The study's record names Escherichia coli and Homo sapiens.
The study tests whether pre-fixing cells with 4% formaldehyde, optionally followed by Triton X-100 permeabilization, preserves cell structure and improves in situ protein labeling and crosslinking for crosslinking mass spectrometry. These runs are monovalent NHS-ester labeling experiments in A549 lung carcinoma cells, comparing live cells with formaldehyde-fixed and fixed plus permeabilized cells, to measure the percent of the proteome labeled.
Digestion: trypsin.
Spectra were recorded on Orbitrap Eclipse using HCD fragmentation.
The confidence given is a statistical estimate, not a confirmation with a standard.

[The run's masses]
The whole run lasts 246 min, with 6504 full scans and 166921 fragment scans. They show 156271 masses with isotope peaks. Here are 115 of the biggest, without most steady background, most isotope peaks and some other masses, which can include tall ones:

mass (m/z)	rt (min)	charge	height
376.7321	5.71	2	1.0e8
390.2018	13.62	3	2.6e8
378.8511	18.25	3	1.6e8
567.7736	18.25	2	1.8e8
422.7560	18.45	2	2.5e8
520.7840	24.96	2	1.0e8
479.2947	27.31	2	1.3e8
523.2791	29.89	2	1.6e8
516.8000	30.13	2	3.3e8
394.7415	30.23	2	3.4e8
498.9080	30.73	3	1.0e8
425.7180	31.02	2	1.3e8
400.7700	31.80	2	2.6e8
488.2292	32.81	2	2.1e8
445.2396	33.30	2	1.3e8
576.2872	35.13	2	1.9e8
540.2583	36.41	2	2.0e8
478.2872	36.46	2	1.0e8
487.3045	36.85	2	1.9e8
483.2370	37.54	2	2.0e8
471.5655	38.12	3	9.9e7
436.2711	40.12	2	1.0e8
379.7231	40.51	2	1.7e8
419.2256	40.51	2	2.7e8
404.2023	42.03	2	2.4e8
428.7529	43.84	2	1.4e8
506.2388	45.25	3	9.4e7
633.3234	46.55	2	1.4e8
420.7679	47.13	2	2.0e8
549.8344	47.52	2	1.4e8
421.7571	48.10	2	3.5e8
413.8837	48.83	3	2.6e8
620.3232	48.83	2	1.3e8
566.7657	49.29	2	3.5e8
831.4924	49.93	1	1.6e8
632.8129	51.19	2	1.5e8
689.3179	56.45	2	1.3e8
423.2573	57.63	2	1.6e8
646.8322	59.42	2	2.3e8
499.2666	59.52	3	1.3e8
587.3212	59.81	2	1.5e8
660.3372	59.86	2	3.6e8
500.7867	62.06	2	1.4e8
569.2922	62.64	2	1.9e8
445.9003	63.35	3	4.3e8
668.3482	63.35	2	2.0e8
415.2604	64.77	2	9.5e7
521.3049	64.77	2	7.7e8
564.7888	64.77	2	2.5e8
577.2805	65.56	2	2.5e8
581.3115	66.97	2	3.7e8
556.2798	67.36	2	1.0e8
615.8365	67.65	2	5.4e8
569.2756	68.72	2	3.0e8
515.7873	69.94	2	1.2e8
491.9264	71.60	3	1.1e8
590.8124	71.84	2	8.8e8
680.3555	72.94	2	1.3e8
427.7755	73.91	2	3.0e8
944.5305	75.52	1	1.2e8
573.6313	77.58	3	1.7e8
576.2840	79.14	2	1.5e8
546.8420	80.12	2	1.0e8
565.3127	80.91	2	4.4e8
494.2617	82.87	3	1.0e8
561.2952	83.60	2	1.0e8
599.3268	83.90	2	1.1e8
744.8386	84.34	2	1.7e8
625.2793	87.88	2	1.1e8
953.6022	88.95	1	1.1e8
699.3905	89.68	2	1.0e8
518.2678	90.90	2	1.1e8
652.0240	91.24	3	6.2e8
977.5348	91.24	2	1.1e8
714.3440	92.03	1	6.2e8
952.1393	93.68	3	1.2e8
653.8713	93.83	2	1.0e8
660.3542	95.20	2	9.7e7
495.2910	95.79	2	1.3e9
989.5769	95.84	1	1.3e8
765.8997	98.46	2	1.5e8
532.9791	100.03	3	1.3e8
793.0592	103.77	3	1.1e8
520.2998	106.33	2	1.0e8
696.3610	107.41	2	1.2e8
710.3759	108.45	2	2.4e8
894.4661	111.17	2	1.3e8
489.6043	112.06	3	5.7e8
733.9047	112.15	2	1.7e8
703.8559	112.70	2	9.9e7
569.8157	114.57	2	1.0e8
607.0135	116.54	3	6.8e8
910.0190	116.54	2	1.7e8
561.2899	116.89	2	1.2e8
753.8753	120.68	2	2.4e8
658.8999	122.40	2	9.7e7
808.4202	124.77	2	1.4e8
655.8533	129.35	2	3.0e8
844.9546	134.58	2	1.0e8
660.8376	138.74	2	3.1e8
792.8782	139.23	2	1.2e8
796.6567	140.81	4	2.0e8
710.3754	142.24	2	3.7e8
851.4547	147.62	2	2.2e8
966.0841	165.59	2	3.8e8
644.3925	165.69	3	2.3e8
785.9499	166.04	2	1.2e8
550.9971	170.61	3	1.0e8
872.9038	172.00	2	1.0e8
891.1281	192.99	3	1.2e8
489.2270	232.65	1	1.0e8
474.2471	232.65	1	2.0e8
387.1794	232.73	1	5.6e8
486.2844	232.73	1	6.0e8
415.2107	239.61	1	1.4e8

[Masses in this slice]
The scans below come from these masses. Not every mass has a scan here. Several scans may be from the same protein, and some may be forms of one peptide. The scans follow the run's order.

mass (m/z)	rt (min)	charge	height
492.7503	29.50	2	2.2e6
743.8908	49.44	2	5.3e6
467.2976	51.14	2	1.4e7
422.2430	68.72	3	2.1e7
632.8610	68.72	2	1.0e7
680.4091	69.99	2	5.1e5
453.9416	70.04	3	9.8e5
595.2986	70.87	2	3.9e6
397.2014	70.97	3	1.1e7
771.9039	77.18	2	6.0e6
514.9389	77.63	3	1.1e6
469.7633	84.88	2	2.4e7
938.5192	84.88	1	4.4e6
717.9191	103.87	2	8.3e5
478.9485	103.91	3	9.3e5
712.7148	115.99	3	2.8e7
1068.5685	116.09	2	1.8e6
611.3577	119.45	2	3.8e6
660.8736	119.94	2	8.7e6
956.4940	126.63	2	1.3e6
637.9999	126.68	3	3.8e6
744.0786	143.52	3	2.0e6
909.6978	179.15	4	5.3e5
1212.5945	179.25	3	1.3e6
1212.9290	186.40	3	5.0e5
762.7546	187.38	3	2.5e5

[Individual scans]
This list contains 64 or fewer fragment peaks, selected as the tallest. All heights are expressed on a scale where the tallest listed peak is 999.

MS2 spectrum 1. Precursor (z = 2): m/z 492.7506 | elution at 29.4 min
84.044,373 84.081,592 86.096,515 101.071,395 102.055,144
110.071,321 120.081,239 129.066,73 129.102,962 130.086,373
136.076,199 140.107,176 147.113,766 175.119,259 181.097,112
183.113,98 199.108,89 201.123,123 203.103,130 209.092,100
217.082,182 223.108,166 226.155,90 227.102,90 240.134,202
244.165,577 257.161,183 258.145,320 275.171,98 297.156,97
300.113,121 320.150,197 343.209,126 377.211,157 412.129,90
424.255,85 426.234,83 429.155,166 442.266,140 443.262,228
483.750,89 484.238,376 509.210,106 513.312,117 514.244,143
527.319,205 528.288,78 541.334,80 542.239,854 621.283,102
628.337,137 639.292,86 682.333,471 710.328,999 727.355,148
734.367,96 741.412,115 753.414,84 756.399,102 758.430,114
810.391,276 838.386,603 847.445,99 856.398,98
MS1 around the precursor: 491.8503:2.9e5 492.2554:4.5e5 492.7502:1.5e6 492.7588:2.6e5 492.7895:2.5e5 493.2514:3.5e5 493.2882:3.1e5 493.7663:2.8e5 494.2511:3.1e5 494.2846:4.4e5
Peaks accounted for:
ion	m/z
b6	710.328
y1-H2O	129.102
b4	542.239
y1	147.113
b7	838.386
imm K-NH3	84.081
imm L/I	86.096
a6	682.333
imm Q	101.071
precursor-NH3^2+	484.238
y1-NH3	130.086
imm E-H2O	84.044
y2-NH3	258.145
a7	810.391
y4	443.262
b5^2+	320.150
y2-H2O	257.161
b3	429.155
imm E	102.055
a4	514.244
b2	300.113
b5-H2O	621.283
y2	275.171
internal PAQ	297.156
b3-NH3	412.129
precursor-H2O^2+	483.750
b5	639.292
y4-NH3	426.234
Sequence: C(pyrocam)RELPAQK (confidence 75%); alternatively another sequence or form (confidence 25%)
Source protein: Amino acid transporter heavy chain SLC3A2 (SLC3A2, P08195), if the peptide is right

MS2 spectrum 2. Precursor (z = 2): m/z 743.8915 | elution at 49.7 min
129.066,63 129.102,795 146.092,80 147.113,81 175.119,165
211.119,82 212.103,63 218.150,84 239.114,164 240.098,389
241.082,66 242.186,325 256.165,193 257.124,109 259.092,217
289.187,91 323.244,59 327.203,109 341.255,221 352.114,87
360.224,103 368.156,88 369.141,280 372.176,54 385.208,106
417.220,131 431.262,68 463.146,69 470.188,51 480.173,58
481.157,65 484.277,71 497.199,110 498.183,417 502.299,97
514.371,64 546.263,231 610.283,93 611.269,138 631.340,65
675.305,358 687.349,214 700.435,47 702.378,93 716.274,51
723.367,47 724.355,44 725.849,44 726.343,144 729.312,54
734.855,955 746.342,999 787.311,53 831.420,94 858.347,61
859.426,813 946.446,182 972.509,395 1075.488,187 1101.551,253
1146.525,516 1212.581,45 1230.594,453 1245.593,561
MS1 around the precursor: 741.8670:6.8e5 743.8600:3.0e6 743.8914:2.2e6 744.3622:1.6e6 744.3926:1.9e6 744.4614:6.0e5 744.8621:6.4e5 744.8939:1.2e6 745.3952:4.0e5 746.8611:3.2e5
Peaks accounted for:
ion	m/z
y1-H2O	129.102
y13	1245.593
y12	1146.525
b2	242.186
b3	341.255
y14^2+	687.349
y11	1075.488
y10	946.446
y4	360.224
y6	502.299
y9	831.420
y8	702.378
y3	289.187
y2	218.150
y1	147.113
y5	431.262
y7	631.340
b3-H2O	323.244
Sequence: IKVAEDEAEAAAAAK (confidence 99%)
Source protein: Amino acid transporter heavy chain SLC3A2 (SLC3A2, P08195)
Probable co-eluting peptide: QQEELLAEENQR, 2+, precursor 743.86. Ions: y1 175.119, b2 257.124, y3 417.220, y4 546.263, y5 675.305, y6 746.342, y7 859.426, y8 972.509, y9 1101.551, y10 1230.594

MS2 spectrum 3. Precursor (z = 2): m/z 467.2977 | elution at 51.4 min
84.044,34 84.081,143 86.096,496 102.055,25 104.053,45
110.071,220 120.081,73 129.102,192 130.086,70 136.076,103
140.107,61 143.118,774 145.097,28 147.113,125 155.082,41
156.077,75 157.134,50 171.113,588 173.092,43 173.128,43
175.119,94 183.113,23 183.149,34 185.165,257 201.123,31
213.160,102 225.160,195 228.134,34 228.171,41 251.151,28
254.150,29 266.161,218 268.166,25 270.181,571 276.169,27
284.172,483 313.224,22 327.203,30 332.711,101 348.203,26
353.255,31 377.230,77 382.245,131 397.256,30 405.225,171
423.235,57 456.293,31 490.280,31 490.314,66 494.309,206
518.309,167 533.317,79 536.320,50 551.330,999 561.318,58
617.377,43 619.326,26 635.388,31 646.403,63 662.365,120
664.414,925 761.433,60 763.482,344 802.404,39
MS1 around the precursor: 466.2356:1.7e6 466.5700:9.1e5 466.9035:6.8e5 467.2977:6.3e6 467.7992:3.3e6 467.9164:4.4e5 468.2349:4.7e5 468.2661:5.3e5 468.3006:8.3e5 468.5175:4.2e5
Peaks accounted for:
ion	m/z
y5	551.330
y6	664.414
a2	143.118
b2	171.113
b3	270.181
imm L/I	86.096
y2	284.172
y7	763.482
internal LV-CO	185.165
imm H	110.071
y2-H2O	266.161
y4	494.309
y1-H2O	129.102
internal GPIH	405.225
imm K-NH3	84.081
y7^2+	382.245
y1	147.113
internal LV	213.160
y6^2+	332.711
y1-NH3	130.086
internal GP	155.082
y3	397.256
internal IH	251.151
y5^2+	276.169
internal PIH	348.203
internal LGP	268.166
Sequence: GLVLGPIHK (confidence 99%)
Source protein: Amino acid transporter heavy chain SLC3A2 (SLC3A2, P08195)

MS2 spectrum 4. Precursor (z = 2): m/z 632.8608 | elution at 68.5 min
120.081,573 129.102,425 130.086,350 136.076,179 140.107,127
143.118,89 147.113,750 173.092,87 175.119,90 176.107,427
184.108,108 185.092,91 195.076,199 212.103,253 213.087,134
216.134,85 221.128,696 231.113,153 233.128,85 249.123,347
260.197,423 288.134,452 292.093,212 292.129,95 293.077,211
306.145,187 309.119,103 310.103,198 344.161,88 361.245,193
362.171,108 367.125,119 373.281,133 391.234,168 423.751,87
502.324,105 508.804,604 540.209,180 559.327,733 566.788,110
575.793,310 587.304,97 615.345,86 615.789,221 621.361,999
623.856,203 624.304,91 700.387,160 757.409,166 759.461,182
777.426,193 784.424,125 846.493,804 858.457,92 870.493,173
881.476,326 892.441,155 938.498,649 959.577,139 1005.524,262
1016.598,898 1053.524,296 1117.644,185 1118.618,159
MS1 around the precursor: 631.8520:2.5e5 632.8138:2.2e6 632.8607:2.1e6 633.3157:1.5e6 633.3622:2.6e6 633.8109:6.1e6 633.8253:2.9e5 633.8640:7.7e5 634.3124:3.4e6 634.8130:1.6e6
Peaks accounted for:
ion	m/z
y9	1016.598
y7	846.493
y1	147.113
y10^2+	559.327
a2	221.128
y9^2+	508.804
imm F	120.081
b3-H2O	288.134
y1-H2O	129.102
y2	260.197
y1-NH3	130.086
b2	249.123
b9	1005.524
precursor-H2O^2+	623.856
b3	306.145
y10	1117.644
y6	759.461
b10	1118.618
b8	892.441
b2-H2O	231.113
y8	959.577
y3	373.281
y4	502.324
y7^2+	423.751
internal SK	216.134
Sequence: FTGLSKEELLK (confidence 99%)
Source protein: Amino acid transporter heavy chain SLC3A2 (SLC3A2, P08195)

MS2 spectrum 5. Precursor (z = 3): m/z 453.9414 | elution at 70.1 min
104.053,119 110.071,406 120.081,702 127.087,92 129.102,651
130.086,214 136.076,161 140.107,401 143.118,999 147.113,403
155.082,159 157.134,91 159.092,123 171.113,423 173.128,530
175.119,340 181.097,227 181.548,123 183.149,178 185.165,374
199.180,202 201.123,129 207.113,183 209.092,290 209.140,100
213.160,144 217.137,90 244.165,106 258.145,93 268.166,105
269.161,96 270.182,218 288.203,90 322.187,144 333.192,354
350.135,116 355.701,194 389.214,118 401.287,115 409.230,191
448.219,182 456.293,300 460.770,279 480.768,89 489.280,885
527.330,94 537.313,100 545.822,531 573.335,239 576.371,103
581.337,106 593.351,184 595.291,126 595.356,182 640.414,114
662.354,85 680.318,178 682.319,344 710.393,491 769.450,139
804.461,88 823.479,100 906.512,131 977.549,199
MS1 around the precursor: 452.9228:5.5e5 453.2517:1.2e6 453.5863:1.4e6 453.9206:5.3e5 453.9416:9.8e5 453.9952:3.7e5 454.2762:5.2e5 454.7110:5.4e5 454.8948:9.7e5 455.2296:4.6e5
Compared with scan 3, the neutral mass is about 426.22 Da heavier. Recurring here: scan 3's b2, b3 and y1. Moved by the same mass, divided by the ion's charge: that scan's y2 to 710.393 (y5 here), y3 to 823.479 (y6 here), y5 to 977.549 (y8 here), y5^2+ to 489.280 (y8^2+ here), y6^2+ to 545.822 (y9^2+ here).
Peaks accounted for:
ion	m/z
a2	143.118
y8^2+	489.280
y1-H2O	129.102
y9^2+	545.822
y5	710.393
b2	171.113
imm H	110.071
y1	147.113
internal LV-CO	185.165
y7^2+	460.770
y4	573.335
b3	270.182
y1-NH3	130.086
y8	977.549
y5^2+	355.701
y10^2+	595.356
internal GP	155.082
internal HK(prop)	322.187
internal LV	213.160
y3	389.214
internal LGP	268.166
y9-NH3^2+	537.313
y6	823.479
y2-NH3	258.145
internal GP-CO	127.087
y8-NH3^2+	480.768
Sequence: GLVLGPIHK(prop)NQK (confidence 90%)
Source protein: Amino acid transporter heavy chain SLC3A2 (SLC3A2, P08195)

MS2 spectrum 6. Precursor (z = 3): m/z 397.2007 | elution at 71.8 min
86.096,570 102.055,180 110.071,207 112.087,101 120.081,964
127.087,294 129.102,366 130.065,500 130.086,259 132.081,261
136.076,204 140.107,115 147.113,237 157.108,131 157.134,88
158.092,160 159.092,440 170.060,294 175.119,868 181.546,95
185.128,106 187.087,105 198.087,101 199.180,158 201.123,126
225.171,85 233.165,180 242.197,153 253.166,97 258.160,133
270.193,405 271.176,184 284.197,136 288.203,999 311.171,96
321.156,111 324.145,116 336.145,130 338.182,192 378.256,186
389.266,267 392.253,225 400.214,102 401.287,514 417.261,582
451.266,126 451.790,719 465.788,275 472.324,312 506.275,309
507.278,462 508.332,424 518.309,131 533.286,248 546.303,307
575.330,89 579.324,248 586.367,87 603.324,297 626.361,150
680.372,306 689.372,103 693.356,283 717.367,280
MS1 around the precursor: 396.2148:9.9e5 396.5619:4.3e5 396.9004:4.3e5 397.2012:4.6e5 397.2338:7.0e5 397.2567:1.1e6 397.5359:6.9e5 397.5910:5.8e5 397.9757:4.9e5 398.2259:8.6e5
Peaks accounted for:
ion	m/z
y1	175.119
imm L/I	86.096
imm W	159.092
y6	680.372
y5	579.324
imm H	110.071
imm Y	136.076
y2	338.182
y1-NH3	158.092
y1-H2O	157.108
y3	451.266
y2-NH3	321.156
y7-H2O^2+	400.214
imm R-NH3	112.087
Sequence: WWHTGALYR (confidence 99%)
Source protein: Amino acid transporter heavy chain SLC3A2 (SLC3A2, P08195)

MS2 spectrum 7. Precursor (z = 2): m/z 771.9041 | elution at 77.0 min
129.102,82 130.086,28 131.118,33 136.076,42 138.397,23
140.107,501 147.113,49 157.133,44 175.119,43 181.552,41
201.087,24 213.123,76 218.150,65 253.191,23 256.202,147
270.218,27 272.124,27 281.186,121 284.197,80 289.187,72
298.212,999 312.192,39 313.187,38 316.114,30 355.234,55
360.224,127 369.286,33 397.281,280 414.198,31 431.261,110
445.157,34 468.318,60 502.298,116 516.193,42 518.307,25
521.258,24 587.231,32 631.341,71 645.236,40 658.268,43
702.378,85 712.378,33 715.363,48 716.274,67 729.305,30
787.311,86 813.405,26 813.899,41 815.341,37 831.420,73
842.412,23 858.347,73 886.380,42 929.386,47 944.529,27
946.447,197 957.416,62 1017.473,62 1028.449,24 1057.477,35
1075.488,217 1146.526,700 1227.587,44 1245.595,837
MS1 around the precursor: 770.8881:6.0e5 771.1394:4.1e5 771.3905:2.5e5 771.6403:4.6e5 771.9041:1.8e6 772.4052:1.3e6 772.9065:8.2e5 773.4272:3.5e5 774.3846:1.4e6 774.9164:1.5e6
Compared with scan 2, the neutral mass is about 56.03 Da heavier. Recurring here: scan 2's y6, y7, y8, y9, y10, y11, y12 and y13. Moved by the same mass, divided by the ion's charge: scan 2's b2 to 298.212, b3 to 397.281, y14^2+ to 715.363.
Peaks accounted for:
ion	m/z
b2	298.212
y13	1245.595
y12	1146.526
b3	397.281
y11	1075.488
y10	946.447
internal K(prop)V-CO	256.202
y4	360.224
b2-NH3	281.186
y6	502.298
y5	431.261
y8	702.378
y1-H2O	129.102
internal K(prop)V	284.197
y9	831.420
y3	289.187
y7	631.341
y2	218.150
b4	468.318
internal K(prop)VA	355.234
y1	147.113
y14^2+	715.363
y13-H2O	1227.587
y11-H2O	1057.477
internal AEDE	445.157
a3	369.286
internal AED	316.114
y1-NH3	130.086
a2	270.218
internal AEA	272.124
y9-H2O	813.405
internal AE	201.087
b9^2+	521.258
Sequence: IK(prop)VAEDEAEAAAAAK (confidence 90%)
Source protein: Amino acid transporter heavy chain SLC3A2 (SLC3A2, P08195)

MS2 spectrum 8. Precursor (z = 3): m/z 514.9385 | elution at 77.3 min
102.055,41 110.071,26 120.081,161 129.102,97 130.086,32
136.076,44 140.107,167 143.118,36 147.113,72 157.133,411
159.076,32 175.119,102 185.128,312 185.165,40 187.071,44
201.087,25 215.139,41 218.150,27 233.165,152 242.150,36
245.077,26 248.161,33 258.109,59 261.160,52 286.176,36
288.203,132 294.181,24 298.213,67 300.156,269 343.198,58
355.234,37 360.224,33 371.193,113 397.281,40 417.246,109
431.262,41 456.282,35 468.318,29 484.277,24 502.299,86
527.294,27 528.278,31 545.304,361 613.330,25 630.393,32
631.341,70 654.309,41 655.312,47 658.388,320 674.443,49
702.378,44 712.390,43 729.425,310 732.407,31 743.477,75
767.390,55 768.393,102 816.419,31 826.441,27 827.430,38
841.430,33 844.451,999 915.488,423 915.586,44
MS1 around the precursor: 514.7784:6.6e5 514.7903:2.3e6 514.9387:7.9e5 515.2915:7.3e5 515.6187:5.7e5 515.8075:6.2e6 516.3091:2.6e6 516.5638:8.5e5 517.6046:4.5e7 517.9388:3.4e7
Peaks accounted for:
ion	m/z
y1-H2O	129.102
y6	502.299
y1	147.113
y7	631.341
b2	298.213
y4-NH3	343.198
y8	702.378
b6	712.390
imm E	102.055
y5	431.262
b3	397.281
y4	360.224
b7	841.430
y1-NH3	130.086
b4	468.318
y2	218.150
y7-H2O	613.330
Sequence: IK(prop)VAEDEAEAAAAAK (confidence 40%); alternatively another sequence or form (confidence 60%)
Source protein: Amino acid transporter heavy chain SLC3A2 (SLC3A2, P08195), if the peptide is right

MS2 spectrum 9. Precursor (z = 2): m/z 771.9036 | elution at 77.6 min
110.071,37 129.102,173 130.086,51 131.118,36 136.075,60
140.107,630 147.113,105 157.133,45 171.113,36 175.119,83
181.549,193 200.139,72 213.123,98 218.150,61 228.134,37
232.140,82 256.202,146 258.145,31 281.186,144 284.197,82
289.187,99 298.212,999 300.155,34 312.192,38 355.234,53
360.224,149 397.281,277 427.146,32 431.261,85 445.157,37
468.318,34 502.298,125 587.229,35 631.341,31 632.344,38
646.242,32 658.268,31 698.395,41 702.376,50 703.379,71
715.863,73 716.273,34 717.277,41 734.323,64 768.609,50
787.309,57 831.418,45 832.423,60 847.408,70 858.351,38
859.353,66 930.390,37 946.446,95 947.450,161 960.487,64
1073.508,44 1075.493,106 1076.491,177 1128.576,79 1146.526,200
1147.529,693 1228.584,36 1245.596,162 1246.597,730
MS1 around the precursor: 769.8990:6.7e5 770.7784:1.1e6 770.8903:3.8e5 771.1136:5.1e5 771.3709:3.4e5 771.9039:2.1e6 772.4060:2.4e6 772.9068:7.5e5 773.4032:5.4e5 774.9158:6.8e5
The same precursor as scan 7. Shared peaks include that scan's y6, y7, y8, y9, y10, y11, y12 and y13.
Peaks accounted for:
ion	m/z
b2	298.212
b3	397.281
y12	1146.526
y1-H2O	129.102
y13	1245.596
y4	360.224
b2-NH3	281.186
y6	502.298
y11	1075.493
y1	147.113
y3	289.187
y10	946.446
y5	431.261
y2-H2O	200.139
y2	218.150
internal K(prop)VA	355.234
y1-NH3	130.086
y8	702.376
y9	831.418
internal AEDE	445.157
internal VAE	300.155
b4	468.318
y7	631.341
Sequence: IK(prop)VAEDEAEAAAAAK (confidence 90%)
Source protein: Amino acid transporter heavy chain SLC3A2 (SLC3A2, P08195)

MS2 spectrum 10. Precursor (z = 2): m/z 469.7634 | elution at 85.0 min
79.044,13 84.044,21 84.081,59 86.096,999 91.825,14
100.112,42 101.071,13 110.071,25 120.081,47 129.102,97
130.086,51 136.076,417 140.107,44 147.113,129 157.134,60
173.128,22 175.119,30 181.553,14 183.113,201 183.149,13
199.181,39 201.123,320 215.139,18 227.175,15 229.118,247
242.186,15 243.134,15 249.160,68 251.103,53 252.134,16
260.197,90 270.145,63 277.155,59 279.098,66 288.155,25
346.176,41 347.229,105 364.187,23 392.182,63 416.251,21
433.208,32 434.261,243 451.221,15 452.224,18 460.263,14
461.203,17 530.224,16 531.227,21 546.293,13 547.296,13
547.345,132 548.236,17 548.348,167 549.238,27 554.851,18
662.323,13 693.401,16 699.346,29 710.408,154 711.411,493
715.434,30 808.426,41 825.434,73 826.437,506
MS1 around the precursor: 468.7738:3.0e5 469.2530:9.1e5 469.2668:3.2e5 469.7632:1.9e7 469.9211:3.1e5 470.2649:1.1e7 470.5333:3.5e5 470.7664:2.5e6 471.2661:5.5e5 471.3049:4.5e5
Peaks accounted for:
ion	m/z
imm L/I	86.096
imm Y	136.076
a2	201.123
b2	229.118
y4	434.261
y6	710.408
y5	547.345
y1	147.113
y3	347.229
y1-H2O	129.102
y2	260.197
y7	825.434
internal YL-CO	249.160
internal DY	279.098
b3	392.182
internal LSS-H2O	270.145
imm K-NH3	84.081
internal YL	277.155
internal DY-CO	251.103
y1-NH3	130.086
internal LSS	288.155
a3	364.187
y4-H2O	416.251
internal YLSS	451.221
y2-H2O	242.186
Sequence: LDYLSSLK (confidence 99%)
Source protein: Amino acid transporter heavy chain SLC3A2 (SLC3A2, P08195)

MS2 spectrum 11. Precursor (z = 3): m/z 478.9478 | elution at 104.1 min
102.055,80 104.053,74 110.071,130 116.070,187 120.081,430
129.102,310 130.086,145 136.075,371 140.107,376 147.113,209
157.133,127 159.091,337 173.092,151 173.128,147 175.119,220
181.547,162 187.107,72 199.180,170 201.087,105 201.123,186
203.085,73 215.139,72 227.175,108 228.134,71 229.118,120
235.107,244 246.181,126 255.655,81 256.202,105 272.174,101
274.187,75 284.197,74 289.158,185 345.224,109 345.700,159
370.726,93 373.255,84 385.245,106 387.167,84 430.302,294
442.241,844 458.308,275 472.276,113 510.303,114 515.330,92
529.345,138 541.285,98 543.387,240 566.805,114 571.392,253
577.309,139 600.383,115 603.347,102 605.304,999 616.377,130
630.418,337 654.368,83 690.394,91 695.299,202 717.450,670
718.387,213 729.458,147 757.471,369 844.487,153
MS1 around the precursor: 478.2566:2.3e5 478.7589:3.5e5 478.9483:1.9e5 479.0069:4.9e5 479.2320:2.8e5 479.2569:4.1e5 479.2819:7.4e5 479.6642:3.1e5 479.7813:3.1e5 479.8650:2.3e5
Peaks accounted for:
ion	m/z
b5	605.304
b4	442.241
y6	717.450
imm Y	136.075
y5	630.418
y1-H2O	129.102
y3	430.302
y4	543.387
b6	718.387
y1	147.113
y1-NH3	130.086
a5	577.309
y2	246.181
internal SSLK(prop)	472.276
internal SLK(prop)	385.245
a6	690.394
Sequence: GRLDYLSSLK(prop)VK (confidence 90%)
Source protein: Amino acid transporter heavy chain SLC3A2 (SLC3A2, P08195)

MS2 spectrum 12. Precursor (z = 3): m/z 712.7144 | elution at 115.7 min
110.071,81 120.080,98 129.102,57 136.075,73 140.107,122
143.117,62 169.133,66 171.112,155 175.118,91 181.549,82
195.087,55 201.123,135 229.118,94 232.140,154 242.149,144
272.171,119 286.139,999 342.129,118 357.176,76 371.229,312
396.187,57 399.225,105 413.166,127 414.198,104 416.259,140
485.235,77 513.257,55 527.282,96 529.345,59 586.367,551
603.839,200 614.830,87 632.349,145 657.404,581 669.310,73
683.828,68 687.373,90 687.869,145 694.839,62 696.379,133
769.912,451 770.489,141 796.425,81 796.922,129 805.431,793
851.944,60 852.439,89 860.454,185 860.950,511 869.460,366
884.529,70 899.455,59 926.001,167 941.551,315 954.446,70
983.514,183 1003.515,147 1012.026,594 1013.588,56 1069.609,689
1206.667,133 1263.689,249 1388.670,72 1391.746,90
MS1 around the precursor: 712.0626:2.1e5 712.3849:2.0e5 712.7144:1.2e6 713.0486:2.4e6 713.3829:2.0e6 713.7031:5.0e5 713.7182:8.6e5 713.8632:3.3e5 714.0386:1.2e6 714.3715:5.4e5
Peaks accounted for:
ion	m/z
b3	286.139
y16^2+	805.431
y11	1069.609
y20^2+	1012.026
y6	657.404
y5	586.367
y15^2+	769.912
y17^2+	869.460
y9	941.551
a4	371.229
y13	1263.689
y12^2+	603.839
y19^2+	983.514
y18^2+	926.001
b2	171.112
y2	232.140
y20-NH3^2+	1003.515
y13^2+	632.349
y14-NH3^2+	687.869
internal LQ	242.149
y7	770.489
y3	416.259
internal DL-CO	201.123
y14^2+	696.379
y12	1206.667
y16-NH3^2+	796.922
b4	399.225
internal GDLQ	414.198
imm F	120.080
b5	527.282
internal DL	229.118
y1	175.118
y14	1391.746
imm H	110.071
internal DLQ	357.176
y8	884.529
b14^2+	683.828
a2	143.117
y4	529.345
internal GH	195.087
Sequence: IGDLQAFQGHGAGNLAGLK(prop)GR (confidence 90%)
Source protein: Amino acid transporter heavy chain SLC3A2 (SLC3A2, P08195)

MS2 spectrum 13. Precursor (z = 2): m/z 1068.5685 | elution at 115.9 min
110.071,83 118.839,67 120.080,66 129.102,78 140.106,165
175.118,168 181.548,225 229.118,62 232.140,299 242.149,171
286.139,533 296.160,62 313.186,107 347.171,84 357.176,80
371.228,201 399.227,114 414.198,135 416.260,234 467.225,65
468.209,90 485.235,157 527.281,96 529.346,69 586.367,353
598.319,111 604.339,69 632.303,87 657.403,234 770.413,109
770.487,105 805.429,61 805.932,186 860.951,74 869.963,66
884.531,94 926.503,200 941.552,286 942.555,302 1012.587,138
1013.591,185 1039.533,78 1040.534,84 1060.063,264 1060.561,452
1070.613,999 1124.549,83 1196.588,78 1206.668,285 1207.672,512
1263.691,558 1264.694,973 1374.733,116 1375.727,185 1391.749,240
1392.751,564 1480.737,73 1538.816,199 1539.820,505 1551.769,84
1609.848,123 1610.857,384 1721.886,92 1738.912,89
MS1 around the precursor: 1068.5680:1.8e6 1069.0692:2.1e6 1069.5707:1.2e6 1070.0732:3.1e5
Same neutral mass as scan 12, in a different charge state and at about the same time. The peaks in common include scan 12's y6, y7, y8, y9, y12, y13, y14 and y16^2+.
Peaks accounted for:
ion	m/z
y13	1263.691
b3	286.139
precursor-NH3^2+ isotope	1060.561
y5	586.367
y9 isotope	942.555
y2	232.140
y9	941.552
y12	1206.668
precursor-NH3^2+	1060.063
y14	1391.749
y3	416.260
y6	657.403
a4	371.228
y15	1538.816
y14-NH3 isotope	1375.727
internal LAG	242.149
y1	175.118
y10	1012.587
internal GDLQ	414.198
y16	1609.848
y14-NH3	1374.733
b4	399.227
b6	598.319
internal LQA	313.186
y7	770.487
b5	527.281
y8	884.531
internal QAF	347.171
b11	1124.549
imm H	110.071
internal DLQ	357.176
y4	529.346
imm F	120.080
y16^2+	805.429
Sequence: IGDLQAFQGHGAGNLAGLK(prop)GR (confidence 90%)
Source protein: Amino acid transporter heavy chain SLC3A2 (SLC3A2, P08195)

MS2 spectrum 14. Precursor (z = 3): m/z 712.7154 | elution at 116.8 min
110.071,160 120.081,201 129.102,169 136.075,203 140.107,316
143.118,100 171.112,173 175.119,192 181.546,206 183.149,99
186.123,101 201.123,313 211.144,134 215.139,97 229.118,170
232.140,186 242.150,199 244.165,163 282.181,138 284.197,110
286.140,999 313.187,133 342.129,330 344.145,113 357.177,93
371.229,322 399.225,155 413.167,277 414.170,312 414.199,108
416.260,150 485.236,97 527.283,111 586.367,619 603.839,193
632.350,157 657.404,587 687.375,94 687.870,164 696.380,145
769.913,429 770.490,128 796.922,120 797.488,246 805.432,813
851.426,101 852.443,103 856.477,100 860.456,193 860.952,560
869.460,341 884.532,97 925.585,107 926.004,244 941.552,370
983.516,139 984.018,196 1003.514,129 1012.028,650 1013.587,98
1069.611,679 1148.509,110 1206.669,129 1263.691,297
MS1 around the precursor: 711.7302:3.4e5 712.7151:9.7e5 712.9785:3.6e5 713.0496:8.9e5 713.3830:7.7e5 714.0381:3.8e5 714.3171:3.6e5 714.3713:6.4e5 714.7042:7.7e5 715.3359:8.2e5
The same neutral mass as scan 13, at another charge. Recurring here: scan 13's y5, y6, y7, y8, y9, y12, y13 and y16^2+.
Peaks accounted for:
ion	m/z
b3	286.140
y16^2+	805.432
y11	1069.611
y20^2+	1012.028
y5	586.367
y6	657.404
y15^2+	769.913
y9	941.552
y17^2+	869.460
a4	371.229
internal DL-CO	201.123
y13	1263.691
y18^2+	926.004
imm F	120.081
internal LQ	242.150
y19^2+ isotope	984.018
y12^2+	603.839
y1	175.119
y2	232.140
b2	171.112
internal DL	229.118
y14-NH3^2+	687.870
imm H	110.071
y13^2+	632.350
b4	399.225
y3	416.260
y14^2+	696.380
y19^2+	983.516
internal LQA	313.187
y12	1206.669
y20-NH3^2+	1003.514
y7	770.490
y16-NH3^2+	796.922
b5	527.283
internal GDLQ	414.199
a2	143.118
y8	884.532
internal DLQ	357.177
Sequence: IGDLQAFQGHGAGNLAGLK(prop)GR (confidence 90%)
Source protein: Amino acid transporter heavy chain SLC3A2 (SLC3A2, P08195)

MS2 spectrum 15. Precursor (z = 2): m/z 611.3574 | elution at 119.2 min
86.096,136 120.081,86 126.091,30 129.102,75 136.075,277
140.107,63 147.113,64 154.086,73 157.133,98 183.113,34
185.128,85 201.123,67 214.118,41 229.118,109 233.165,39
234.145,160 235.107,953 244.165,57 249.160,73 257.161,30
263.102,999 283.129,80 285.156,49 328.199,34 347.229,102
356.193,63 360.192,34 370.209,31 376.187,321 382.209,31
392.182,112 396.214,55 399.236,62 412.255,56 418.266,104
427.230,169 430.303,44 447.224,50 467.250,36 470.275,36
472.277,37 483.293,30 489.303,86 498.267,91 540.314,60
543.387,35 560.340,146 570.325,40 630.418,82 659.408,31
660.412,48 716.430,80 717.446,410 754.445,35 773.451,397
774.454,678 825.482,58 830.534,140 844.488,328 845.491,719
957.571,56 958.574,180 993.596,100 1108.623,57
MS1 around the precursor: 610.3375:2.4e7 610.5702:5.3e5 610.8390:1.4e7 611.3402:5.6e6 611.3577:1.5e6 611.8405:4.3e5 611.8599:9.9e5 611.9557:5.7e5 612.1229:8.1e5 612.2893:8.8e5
Relative to scan 11, this peptide measures about 213.12 Da lighter. The peaks in common include that scan's y1, y3, y4, y5 and y6. Shifted by that mass: that scan's b4 to 229.118 (b2 here), b5 to 392.182 (b3 here).
Peaks accounted for:
ion	m/z
y6	717.446
imm Y	136.075
y7	830.534
imm L/I	86.096
b3	392.182
b2	229.118
y8	993.596
y5	630.418
y1-H2O	129.102
a2	201.123
y1	147.113
y9	1108.623
y3	430.303
y4	543.387
Sequence: LDYLSSLK(prop)VK (confidence 90%)
Source protein: Amino acid transporter heavy chain SLC3A2 (SLC3A2, P08195)

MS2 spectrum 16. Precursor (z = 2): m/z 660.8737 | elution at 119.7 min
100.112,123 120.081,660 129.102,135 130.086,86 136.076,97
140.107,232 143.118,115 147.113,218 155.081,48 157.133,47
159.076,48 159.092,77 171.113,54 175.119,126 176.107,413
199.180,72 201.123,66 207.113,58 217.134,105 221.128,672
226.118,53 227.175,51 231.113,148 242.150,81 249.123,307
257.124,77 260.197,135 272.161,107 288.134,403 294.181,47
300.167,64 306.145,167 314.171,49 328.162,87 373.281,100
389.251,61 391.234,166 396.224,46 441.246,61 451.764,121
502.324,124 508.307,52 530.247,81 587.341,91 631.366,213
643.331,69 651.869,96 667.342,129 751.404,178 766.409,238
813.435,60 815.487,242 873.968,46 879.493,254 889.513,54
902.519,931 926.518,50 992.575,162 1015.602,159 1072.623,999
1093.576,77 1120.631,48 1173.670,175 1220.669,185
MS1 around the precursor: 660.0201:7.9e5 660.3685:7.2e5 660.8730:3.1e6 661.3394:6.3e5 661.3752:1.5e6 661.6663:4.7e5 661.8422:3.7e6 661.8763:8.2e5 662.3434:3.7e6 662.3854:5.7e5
Relative to scan 4, the neutral mass is about 56.03 Da heavier. Shared peaks include scan 4's b2, b3, y1, y2, y3 and y4. Shifted by that mass, divided by the ion's charge: that scan's y6 to 815.487, y7 to 902.519, y7^2+ to 451.764, y8 to 1015.602, y9 to 1072.623.
Peaks accounted for:
ion	m/z
y9	1072.623
y7	902.519
a2	221.128
imm F	120.081
b3-H2O	288.134
b2	249.123
y6	815.487
y1	147.113
y5	631.366
y10	1173.670
b3	306.145
y8	1015.602
b2-H2O	231.113
y1-H2O	129.102
y2	260.197
y4	502.324
y7^2+	451.764
internal GL-CO	143.118
internal SK(prop)	272.161
y3	373.281
precursor-H2O^2+	651.869
y10^2+	587.341
y1-NH3	130.086
internal SK(prop)EE	530.247
internal LL-CO	199.180
internal LS	201.123
internal GL	171.113
y8^2+	508.307
internal LL	227.175
internal K(prop)E	314.171
internal TG	159.076
Sequence: FTGLSK(prop)EELLK (confidence 90%)
Source protein: Amino acid transporter heavy chain SLC3A2 (SLC3A2, P08195)

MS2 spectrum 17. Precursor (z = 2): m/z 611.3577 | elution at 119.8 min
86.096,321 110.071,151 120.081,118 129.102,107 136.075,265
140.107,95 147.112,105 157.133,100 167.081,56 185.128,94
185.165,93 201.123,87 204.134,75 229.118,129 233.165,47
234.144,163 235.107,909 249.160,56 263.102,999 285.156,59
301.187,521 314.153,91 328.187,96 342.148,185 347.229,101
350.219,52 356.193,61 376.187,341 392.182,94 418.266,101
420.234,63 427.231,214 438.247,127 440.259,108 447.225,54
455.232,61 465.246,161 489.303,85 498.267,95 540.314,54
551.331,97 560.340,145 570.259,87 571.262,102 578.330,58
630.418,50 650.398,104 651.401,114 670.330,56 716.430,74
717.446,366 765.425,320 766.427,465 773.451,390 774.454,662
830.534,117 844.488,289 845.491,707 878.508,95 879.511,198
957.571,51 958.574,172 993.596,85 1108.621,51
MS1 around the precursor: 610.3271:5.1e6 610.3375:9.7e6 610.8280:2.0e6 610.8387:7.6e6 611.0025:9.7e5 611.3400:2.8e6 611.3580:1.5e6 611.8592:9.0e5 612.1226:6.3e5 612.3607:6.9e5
Peaks accounted for:
ion	m/z
y6	717.446
imm L/I	86.096
imm Y	136.075
b2	229.118
y7	830.534
y1-H2O	129.102
y1	147.112
b3	392.182
a2	201.123
y8	993.596
y9	1108.621
y5	630.418
Sequence: LDYLSSLK(prop)VK (confidence 40%); alternatively another sequence or form (confidence 60%)
Source protein: Amino acid transporter heavy chain SLC3A2 (SLC3A2, P08195), if the peptide is right

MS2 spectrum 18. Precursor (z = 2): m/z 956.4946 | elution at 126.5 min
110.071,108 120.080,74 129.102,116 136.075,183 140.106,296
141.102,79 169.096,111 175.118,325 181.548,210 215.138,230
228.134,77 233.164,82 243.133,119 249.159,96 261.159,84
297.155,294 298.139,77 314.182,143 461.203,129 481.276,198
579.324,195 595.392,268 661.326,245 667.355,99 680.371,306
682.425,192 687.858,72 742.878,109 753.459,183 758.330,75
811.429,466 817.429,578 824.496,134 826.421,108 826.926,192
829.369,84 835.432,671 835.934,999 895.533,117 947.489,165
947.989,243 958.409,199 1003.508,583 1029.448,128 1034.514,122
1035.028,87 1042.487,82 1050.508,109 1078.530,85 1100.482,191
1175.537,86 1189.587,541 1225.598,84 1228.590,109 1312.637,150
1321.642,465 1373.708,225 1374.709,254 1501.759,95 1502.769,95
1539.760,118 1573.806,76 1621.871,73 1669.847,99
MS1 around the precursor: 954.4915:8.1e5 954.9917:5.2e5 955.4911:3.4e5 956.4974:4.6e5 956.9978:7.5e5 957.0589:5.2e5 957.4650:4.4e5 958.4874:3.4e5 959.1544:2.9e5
Compared with scan 6, this peptide measures about 722.39 Da heavier. Shared peaks include that scan's y1, y5 and y6.
Peaks accounted for:
ion	m/z
y13^2+ isotope	835.934
y13^2+	835.432
y8	1003.508
y7	817.429
y9	1189.587
y1	175.118
y6	680.371
internal PAQ	297.155
y10 isotope	1374.709
precursor-NH3^2+	947.989
a2	215.138
y10	1373.708
internal PAQK(prop)	481.276
y5	579.324
y13-NH3^2+	826.926
imm Y	136.075
precursor-H2O^2+	947.489
b2	243.133
internal PA	169.096
y11-NH3^2+	742.878
y13-H2O^2+	826.421
imm H	110.071
internal PAQK(prop)W	667.355
y13	1669.847
y11 isotope	1502.769
y11	1501.759
b8-NH3	1078.530
internal PA-CO	141.102
Sequence: ELPAQK(prop)WWHTGALYR (confidence 90%)
Source protein: Amino acid transporter heavy chain SLC3A2 (SLC3A2, P08195)

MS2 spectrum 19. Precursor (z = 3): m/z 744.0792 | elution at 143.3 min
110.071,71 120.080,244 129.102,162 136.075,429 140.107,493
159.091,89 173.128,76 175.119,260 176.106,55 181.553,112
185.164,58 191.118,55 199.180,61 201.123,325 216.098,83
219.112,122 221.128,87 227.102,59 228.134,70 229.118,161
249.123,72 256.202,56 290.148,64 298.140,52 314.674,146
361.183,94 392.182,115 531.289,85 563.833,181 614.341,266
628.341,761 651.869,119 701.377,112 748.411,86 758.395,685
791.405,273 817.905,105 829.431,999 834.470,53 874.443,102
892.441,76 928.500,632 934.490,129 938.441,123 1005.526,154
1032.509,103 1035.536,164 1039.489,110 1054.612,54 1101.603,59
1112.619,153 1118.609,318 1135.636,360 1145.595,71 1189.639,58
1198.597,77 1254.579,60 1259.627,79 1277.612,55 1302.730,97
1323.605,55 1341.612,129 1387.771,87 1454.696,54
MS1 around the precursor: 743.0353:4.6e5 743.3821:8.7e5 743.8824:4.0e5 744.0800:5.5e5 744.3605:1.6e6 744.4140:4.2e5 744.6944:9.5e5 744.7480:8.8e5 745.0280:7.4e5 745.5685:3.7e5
Against scan 4, this peptide measures about 965.51 Da heavier. The peaks in common include scan 4's b2, b8, b9 and b10. Moved by the same mass: scan 4's y1 to 1112.619 (y10 here).
Peaks accounted for:
ion	m/z
y8	829.431
y7	758.395
y9	928.500
internal LS	201.123
b10	1118.609
y5	614.341
y1	175.119
imm F	120.080
b9	1005.526
y10	1112.619
b11^2+	651.869
y6	701.377
b11	1302.730
imm W	159.091
a2	221.128
internal AGS	216.098
b8	892.441
internal LS-CO	173.128
b2	249.123
internal VAG	228.134
Sequence: FTGLSKEELLK(prop)VAGSPGWVR (confidence 90%)
Source protein: Amino acid transporter heavy chain SLC3A2 (SLC3A2, P08195)

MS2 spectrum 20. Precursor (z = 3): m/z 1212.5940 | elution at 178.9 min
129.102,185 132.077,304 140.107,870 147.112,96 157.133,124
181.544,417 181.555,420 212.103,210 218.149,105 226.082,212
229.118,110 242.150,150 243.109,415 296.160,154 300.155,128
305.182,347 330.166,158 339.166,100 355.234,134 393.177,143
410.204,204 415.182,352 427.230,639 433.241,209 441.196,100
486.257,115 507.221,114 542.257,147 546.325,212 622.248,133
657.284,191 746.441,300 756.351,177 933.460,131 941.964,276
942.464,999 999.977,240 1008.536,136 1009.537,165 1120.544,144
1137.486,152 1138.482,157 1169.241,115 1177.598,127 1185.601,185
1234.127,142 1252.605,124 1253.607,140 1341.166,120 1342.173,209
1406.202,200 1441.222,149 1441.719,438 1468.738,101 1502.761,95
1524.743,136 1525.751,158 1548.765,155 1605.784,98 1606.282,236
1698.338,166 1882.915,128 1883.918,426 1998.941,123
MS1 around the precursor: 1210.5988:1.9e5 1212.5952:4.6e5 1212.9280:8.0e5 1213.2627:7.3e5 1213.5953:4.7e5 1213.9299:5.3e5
Peaks accounted for:
ion	m/z
b3	427.230
b2	243.109
internal K(prop)DD	415.182
y3	305.182
y7	746.441
y17^2+	941.964
b2-NH3	226.082
y5	546.325
y4	433.241
b3-NH3	410.204
b5	657.284
y1-H2O	129.102
b6	756.351
y9 isotope	1009.537
internal TDL	330.166
b13	1525.751
b4	542.257
y11 isotope	1253.607
y9	1008.536
y14	1524.743
internal LLQ	355.234
y17	1882.915
y11	1252.605
y24^2+	1341.166
y2	218.149
y1	147.112
Sequence: NQK(prop)DDVAQTDLLQIDPNFGSKEDFDSLLQSAK (confidence 90%)
Source protein: Amino acid transporter heavy chain SLC3A2 (SLC3A2, P08195)

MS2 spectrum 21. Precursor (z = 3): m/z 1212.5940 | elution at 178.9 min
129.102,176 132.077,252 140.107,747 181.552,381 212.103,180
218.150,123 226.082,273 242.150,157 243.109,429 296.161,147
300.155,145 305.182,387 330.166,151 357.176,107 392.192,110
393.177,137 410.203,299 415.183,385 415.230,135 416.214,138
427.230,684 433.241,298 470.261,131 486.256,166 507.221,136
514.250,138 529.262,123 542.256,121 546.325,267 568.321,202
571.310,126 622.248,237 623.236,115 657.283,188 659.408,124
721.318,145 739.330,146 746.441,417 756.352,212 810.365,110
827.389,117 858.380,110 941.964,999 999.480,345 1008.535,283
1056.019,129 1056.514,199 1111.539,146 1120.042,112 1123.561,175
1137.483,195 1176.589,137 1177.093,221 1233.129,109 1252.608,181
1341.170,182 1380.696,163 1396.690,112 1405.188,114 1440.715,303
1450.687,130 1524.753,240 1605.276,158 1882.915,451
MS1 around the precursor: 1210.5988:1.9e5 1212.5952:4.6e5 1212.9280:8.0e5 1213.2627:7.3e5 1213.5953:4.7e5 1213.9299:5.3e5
The same precursor as scan 20 and at about the same time. Shared peaks include scan 20's y5, y7, y9, y11, y14, y17, y17^2+ and y24^2+.
Peaks accounted for:
ion	m/z
y17^2+	941.964
b3	427.230
y17	1882.915
b2	243.109
y7	746.441
y3	305.182
internal K(prop)DD	415.183
y18^2+	999.480
y26^2+	1440.715
b3-NH3	410.203
y4	433.241
y9	1008.535
b2-NH3	226.082
y5	546.325
y14	1524.753
y21^2+ isotope	1177.093
b6	756.352
y19^2+ isotope	1056.514
b5	657.283
y24^2+	1341.170
y11	1252.608
internal PN	212.103
y1-H2O	129.102
y10	1123.561
y12	1380.696
y29^2+	1605.276
internal LQ	242.150
internal TDL	330.166
y20-NH3^2+	1111.539
b6-NH3	739.330
internal K(prop)D	300.155
y4-NH3	416.214
internal K(prop)DDV	514.250
y21^2+	1176.589
y4-H2O	415.230
internal DLLQ	470.261
y19^2+	1056.019
y6	659.408
y2	218.150
b4	542.256
b7	827.389
y25^2+	1405.188
y25-NH3^2+	1396.690
y20^2+	1120.042
b7-NH3	810.365
y22^2+	1233.129
internal QID	357.176
Sequence: NQK(prop)DDVAQTDLLQIDPNFGSKEDFDSLLQSAK (confidence 90%)
Source protein: Amino acid transporter heavy chain SLC3A2 (SLC3A2, P08195)

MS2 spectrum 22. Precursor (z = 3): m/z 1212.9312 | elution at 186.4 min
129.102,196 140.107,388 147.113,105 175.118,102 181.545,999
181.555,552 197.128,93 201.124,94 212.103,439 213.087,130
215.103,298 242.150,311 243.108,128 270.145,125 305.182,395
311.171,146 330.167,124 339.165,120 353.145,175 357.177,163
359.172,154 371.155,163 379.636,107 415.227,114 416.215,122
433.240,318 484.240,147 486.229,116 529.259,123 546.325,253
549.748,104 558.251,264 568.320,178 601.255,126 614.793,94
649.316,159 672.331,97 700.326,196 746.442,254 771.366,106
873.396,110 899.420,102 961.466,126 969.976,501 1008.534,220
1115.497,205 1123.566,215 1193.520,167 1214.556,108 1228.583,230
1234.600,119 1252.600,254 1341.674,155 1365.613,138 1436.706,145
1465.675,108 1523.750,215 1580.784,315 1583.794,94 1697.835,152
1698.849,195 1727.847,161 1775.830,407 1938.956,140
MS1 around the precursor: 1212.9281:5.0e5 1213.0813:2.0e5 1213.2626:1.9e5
Peaks accounted for:
ion	m/z
y17^2+	969.976
internal PN	212.103
y3	305.182
y4	433.240
y14	1580.784
internal LQ	242.150
internal DV	215.103
b10^2+	558.251
y11	1252.600
y7	746.442
y5	546.325
b11	1228.583
y9	1008.534
y13	1523.750
y10	1123.566
b10	1115.497
y1-H2O	129.102
b6	700.326
b15 isotope	1698.849
internal QID	357.177
y15	1727.847
b12	1341.674
internal PNF	359.172
b15	1697.835
y17	1938.956
internal DP	213.087
b2	243.108
y17-NH3^2+	961.466
b5	601.255
internal TDL	330.167
y4-NH3	416.215
y11-H2O	1234.600
b4	486.229
y4-H2O	415.227
b7	771.366
y1	147.113
b8	899.420
a6	672.331
b11^2+	614.793
y2-NH3	201.124
Sequence: NQKDDVAQTDLLQIDPNFGSK(prop)EDFDSLLQSAK with an M+1 precursor (confidence 90%)
Source protein: Amino acid transporter heavy chain SLC3A2 (SLC3A2, P08195)

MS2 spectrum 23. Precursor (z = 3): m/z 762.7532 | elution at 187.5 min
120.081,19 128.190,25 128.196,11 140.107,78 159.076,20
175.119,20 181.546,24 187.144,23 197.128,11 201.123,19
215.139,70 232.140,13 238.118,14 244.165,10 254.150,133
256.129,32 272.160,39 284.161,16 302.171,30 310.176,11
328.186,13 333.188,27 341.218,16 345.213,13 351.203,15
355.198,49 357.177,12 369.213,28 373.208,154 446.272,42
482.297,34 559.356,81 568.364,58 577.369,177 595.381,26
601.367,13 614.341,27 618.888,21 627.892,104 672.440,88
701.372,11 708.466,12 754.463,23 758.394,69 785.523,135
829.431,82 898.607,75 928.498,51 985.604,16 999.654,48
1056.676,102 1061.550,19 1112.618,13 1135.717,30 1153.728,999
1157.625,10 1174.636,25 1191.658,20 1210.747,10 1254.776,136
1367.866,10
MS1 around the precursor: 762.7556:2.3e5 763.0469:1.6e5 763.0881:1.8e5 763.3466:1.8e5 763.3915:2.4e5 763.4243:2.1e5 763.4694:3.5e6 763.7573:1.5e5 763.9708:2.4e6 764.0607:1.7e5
Peaks accounted for:
ion	m/z
y8	829.431
y7	758.394
y9	928.498
y5	614.341
b10	1174.636
y1	175.119
imm F	120.081
b9	1061.550
y10	1112.618
y6	701.372
Sequence: FTGLSK(prop)EELLK(prop)VAGSPGWVR (confidence 30%); alternatively another sequence or form (confidence 70%)
Source protein: Amino acid transporter heavy chain SLC3A2 (SLC3A2, P08195), if the peptide is right

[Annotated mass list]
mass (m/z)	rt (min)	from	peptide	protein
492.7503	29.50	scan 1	C(pyrocam)RELPAQK (uncertain)	SLC3A2, if the peptide is right
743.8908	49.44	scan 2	IKVAEDEAEAAAAAK	SLC3A2
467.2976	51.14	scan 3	GLVLGPIHK	SLC3A2
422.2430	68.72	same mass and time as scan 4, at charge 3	FTGLSKEELLK	SLC3A2
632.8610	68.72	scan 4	FTGLSKEELLK	SLC3A2
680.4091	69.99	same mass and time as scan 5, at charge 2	GLVLGPIHK(prop)NQK	SLC3A2
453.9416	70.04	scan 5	GLVLGPIHK(prop)NQK	SLC3A2
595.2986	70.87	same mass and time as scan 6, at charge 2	WWHTGALYR	SLC3A2
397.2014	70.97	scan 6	WWHTGALYR	SLC3A2
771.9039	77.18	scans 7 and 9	IK(prop)VAEDEAEAAAAAK	SLC3A2
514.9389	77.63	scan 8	IK(prop)VAEDEAEAAAAAK (only a guess)	SLC3A2, if the peptide is right
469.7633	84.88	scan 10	LDYLSSLK	SLC3A2
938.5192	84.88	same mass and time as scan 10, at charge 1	LDYLSSLK	SLC3A2
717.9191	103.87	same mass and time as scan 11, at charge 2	GRLDYLSSLK(prop)VK	SLC3A2
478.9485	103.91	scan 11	GRLDYLSSLK(prop)VK	SLC3A2
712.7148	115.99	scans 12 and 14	IGDLQAFQGHGAGNLAGLK(prop)GR	SLC3A2
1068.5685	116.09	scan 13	IGDLQAFQGHGAGNLAGLK(prop)GR	SLC3A2
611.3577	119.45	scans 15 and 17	LDYLSSLK(prop)VK	SLC3A2
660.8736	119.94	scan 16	FTGLSK(prop)EELLK	SLC3A2
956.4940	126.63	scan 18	ELPAQK(prop)WWHTGALYR	SLC3A2
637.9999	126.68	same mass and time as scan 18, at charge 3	ELPAQK(prop)WWHTGALYR	SLC3A2
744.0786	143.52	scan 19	FTGLSKEELLK(prop)VAGSPGWVR	SLC3A2
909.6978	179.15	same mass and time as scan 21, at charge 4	NQK(prop)DDVAQTDLLQIDPNFGSKEDFDSLLQSAK	SLC3A2
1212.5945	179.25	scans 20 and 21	NQK(prop)DDVAQTDLLQIDPNFGSKEDFDSLLQSAK	SLC3A2
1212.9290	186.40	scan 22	NQKDDVAQTDLLQIDPNFGSK(prop)EDFDSLLQSAK with an M+1 precursor	SLC3A2
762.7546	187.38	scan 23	FTGLSK(prop)EELLK(prop)VAGSPGWVR (only a guess)	SLC3A2, if the peptide is right

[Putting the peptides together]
- Scans 2, 3, 4, 5, 6, 7, 9, 10, 11, 12, 13, 14, 15, 16, 18, 19, 20, 21 and 22: 12 peptides of Amino acid transporter heavy chain SLC3A2 (SLC3A2, P08195). These scans cover residues 146-180 and 212-298 of its 630 residues. Scans 1, 8, 17 and 23 may belong here too.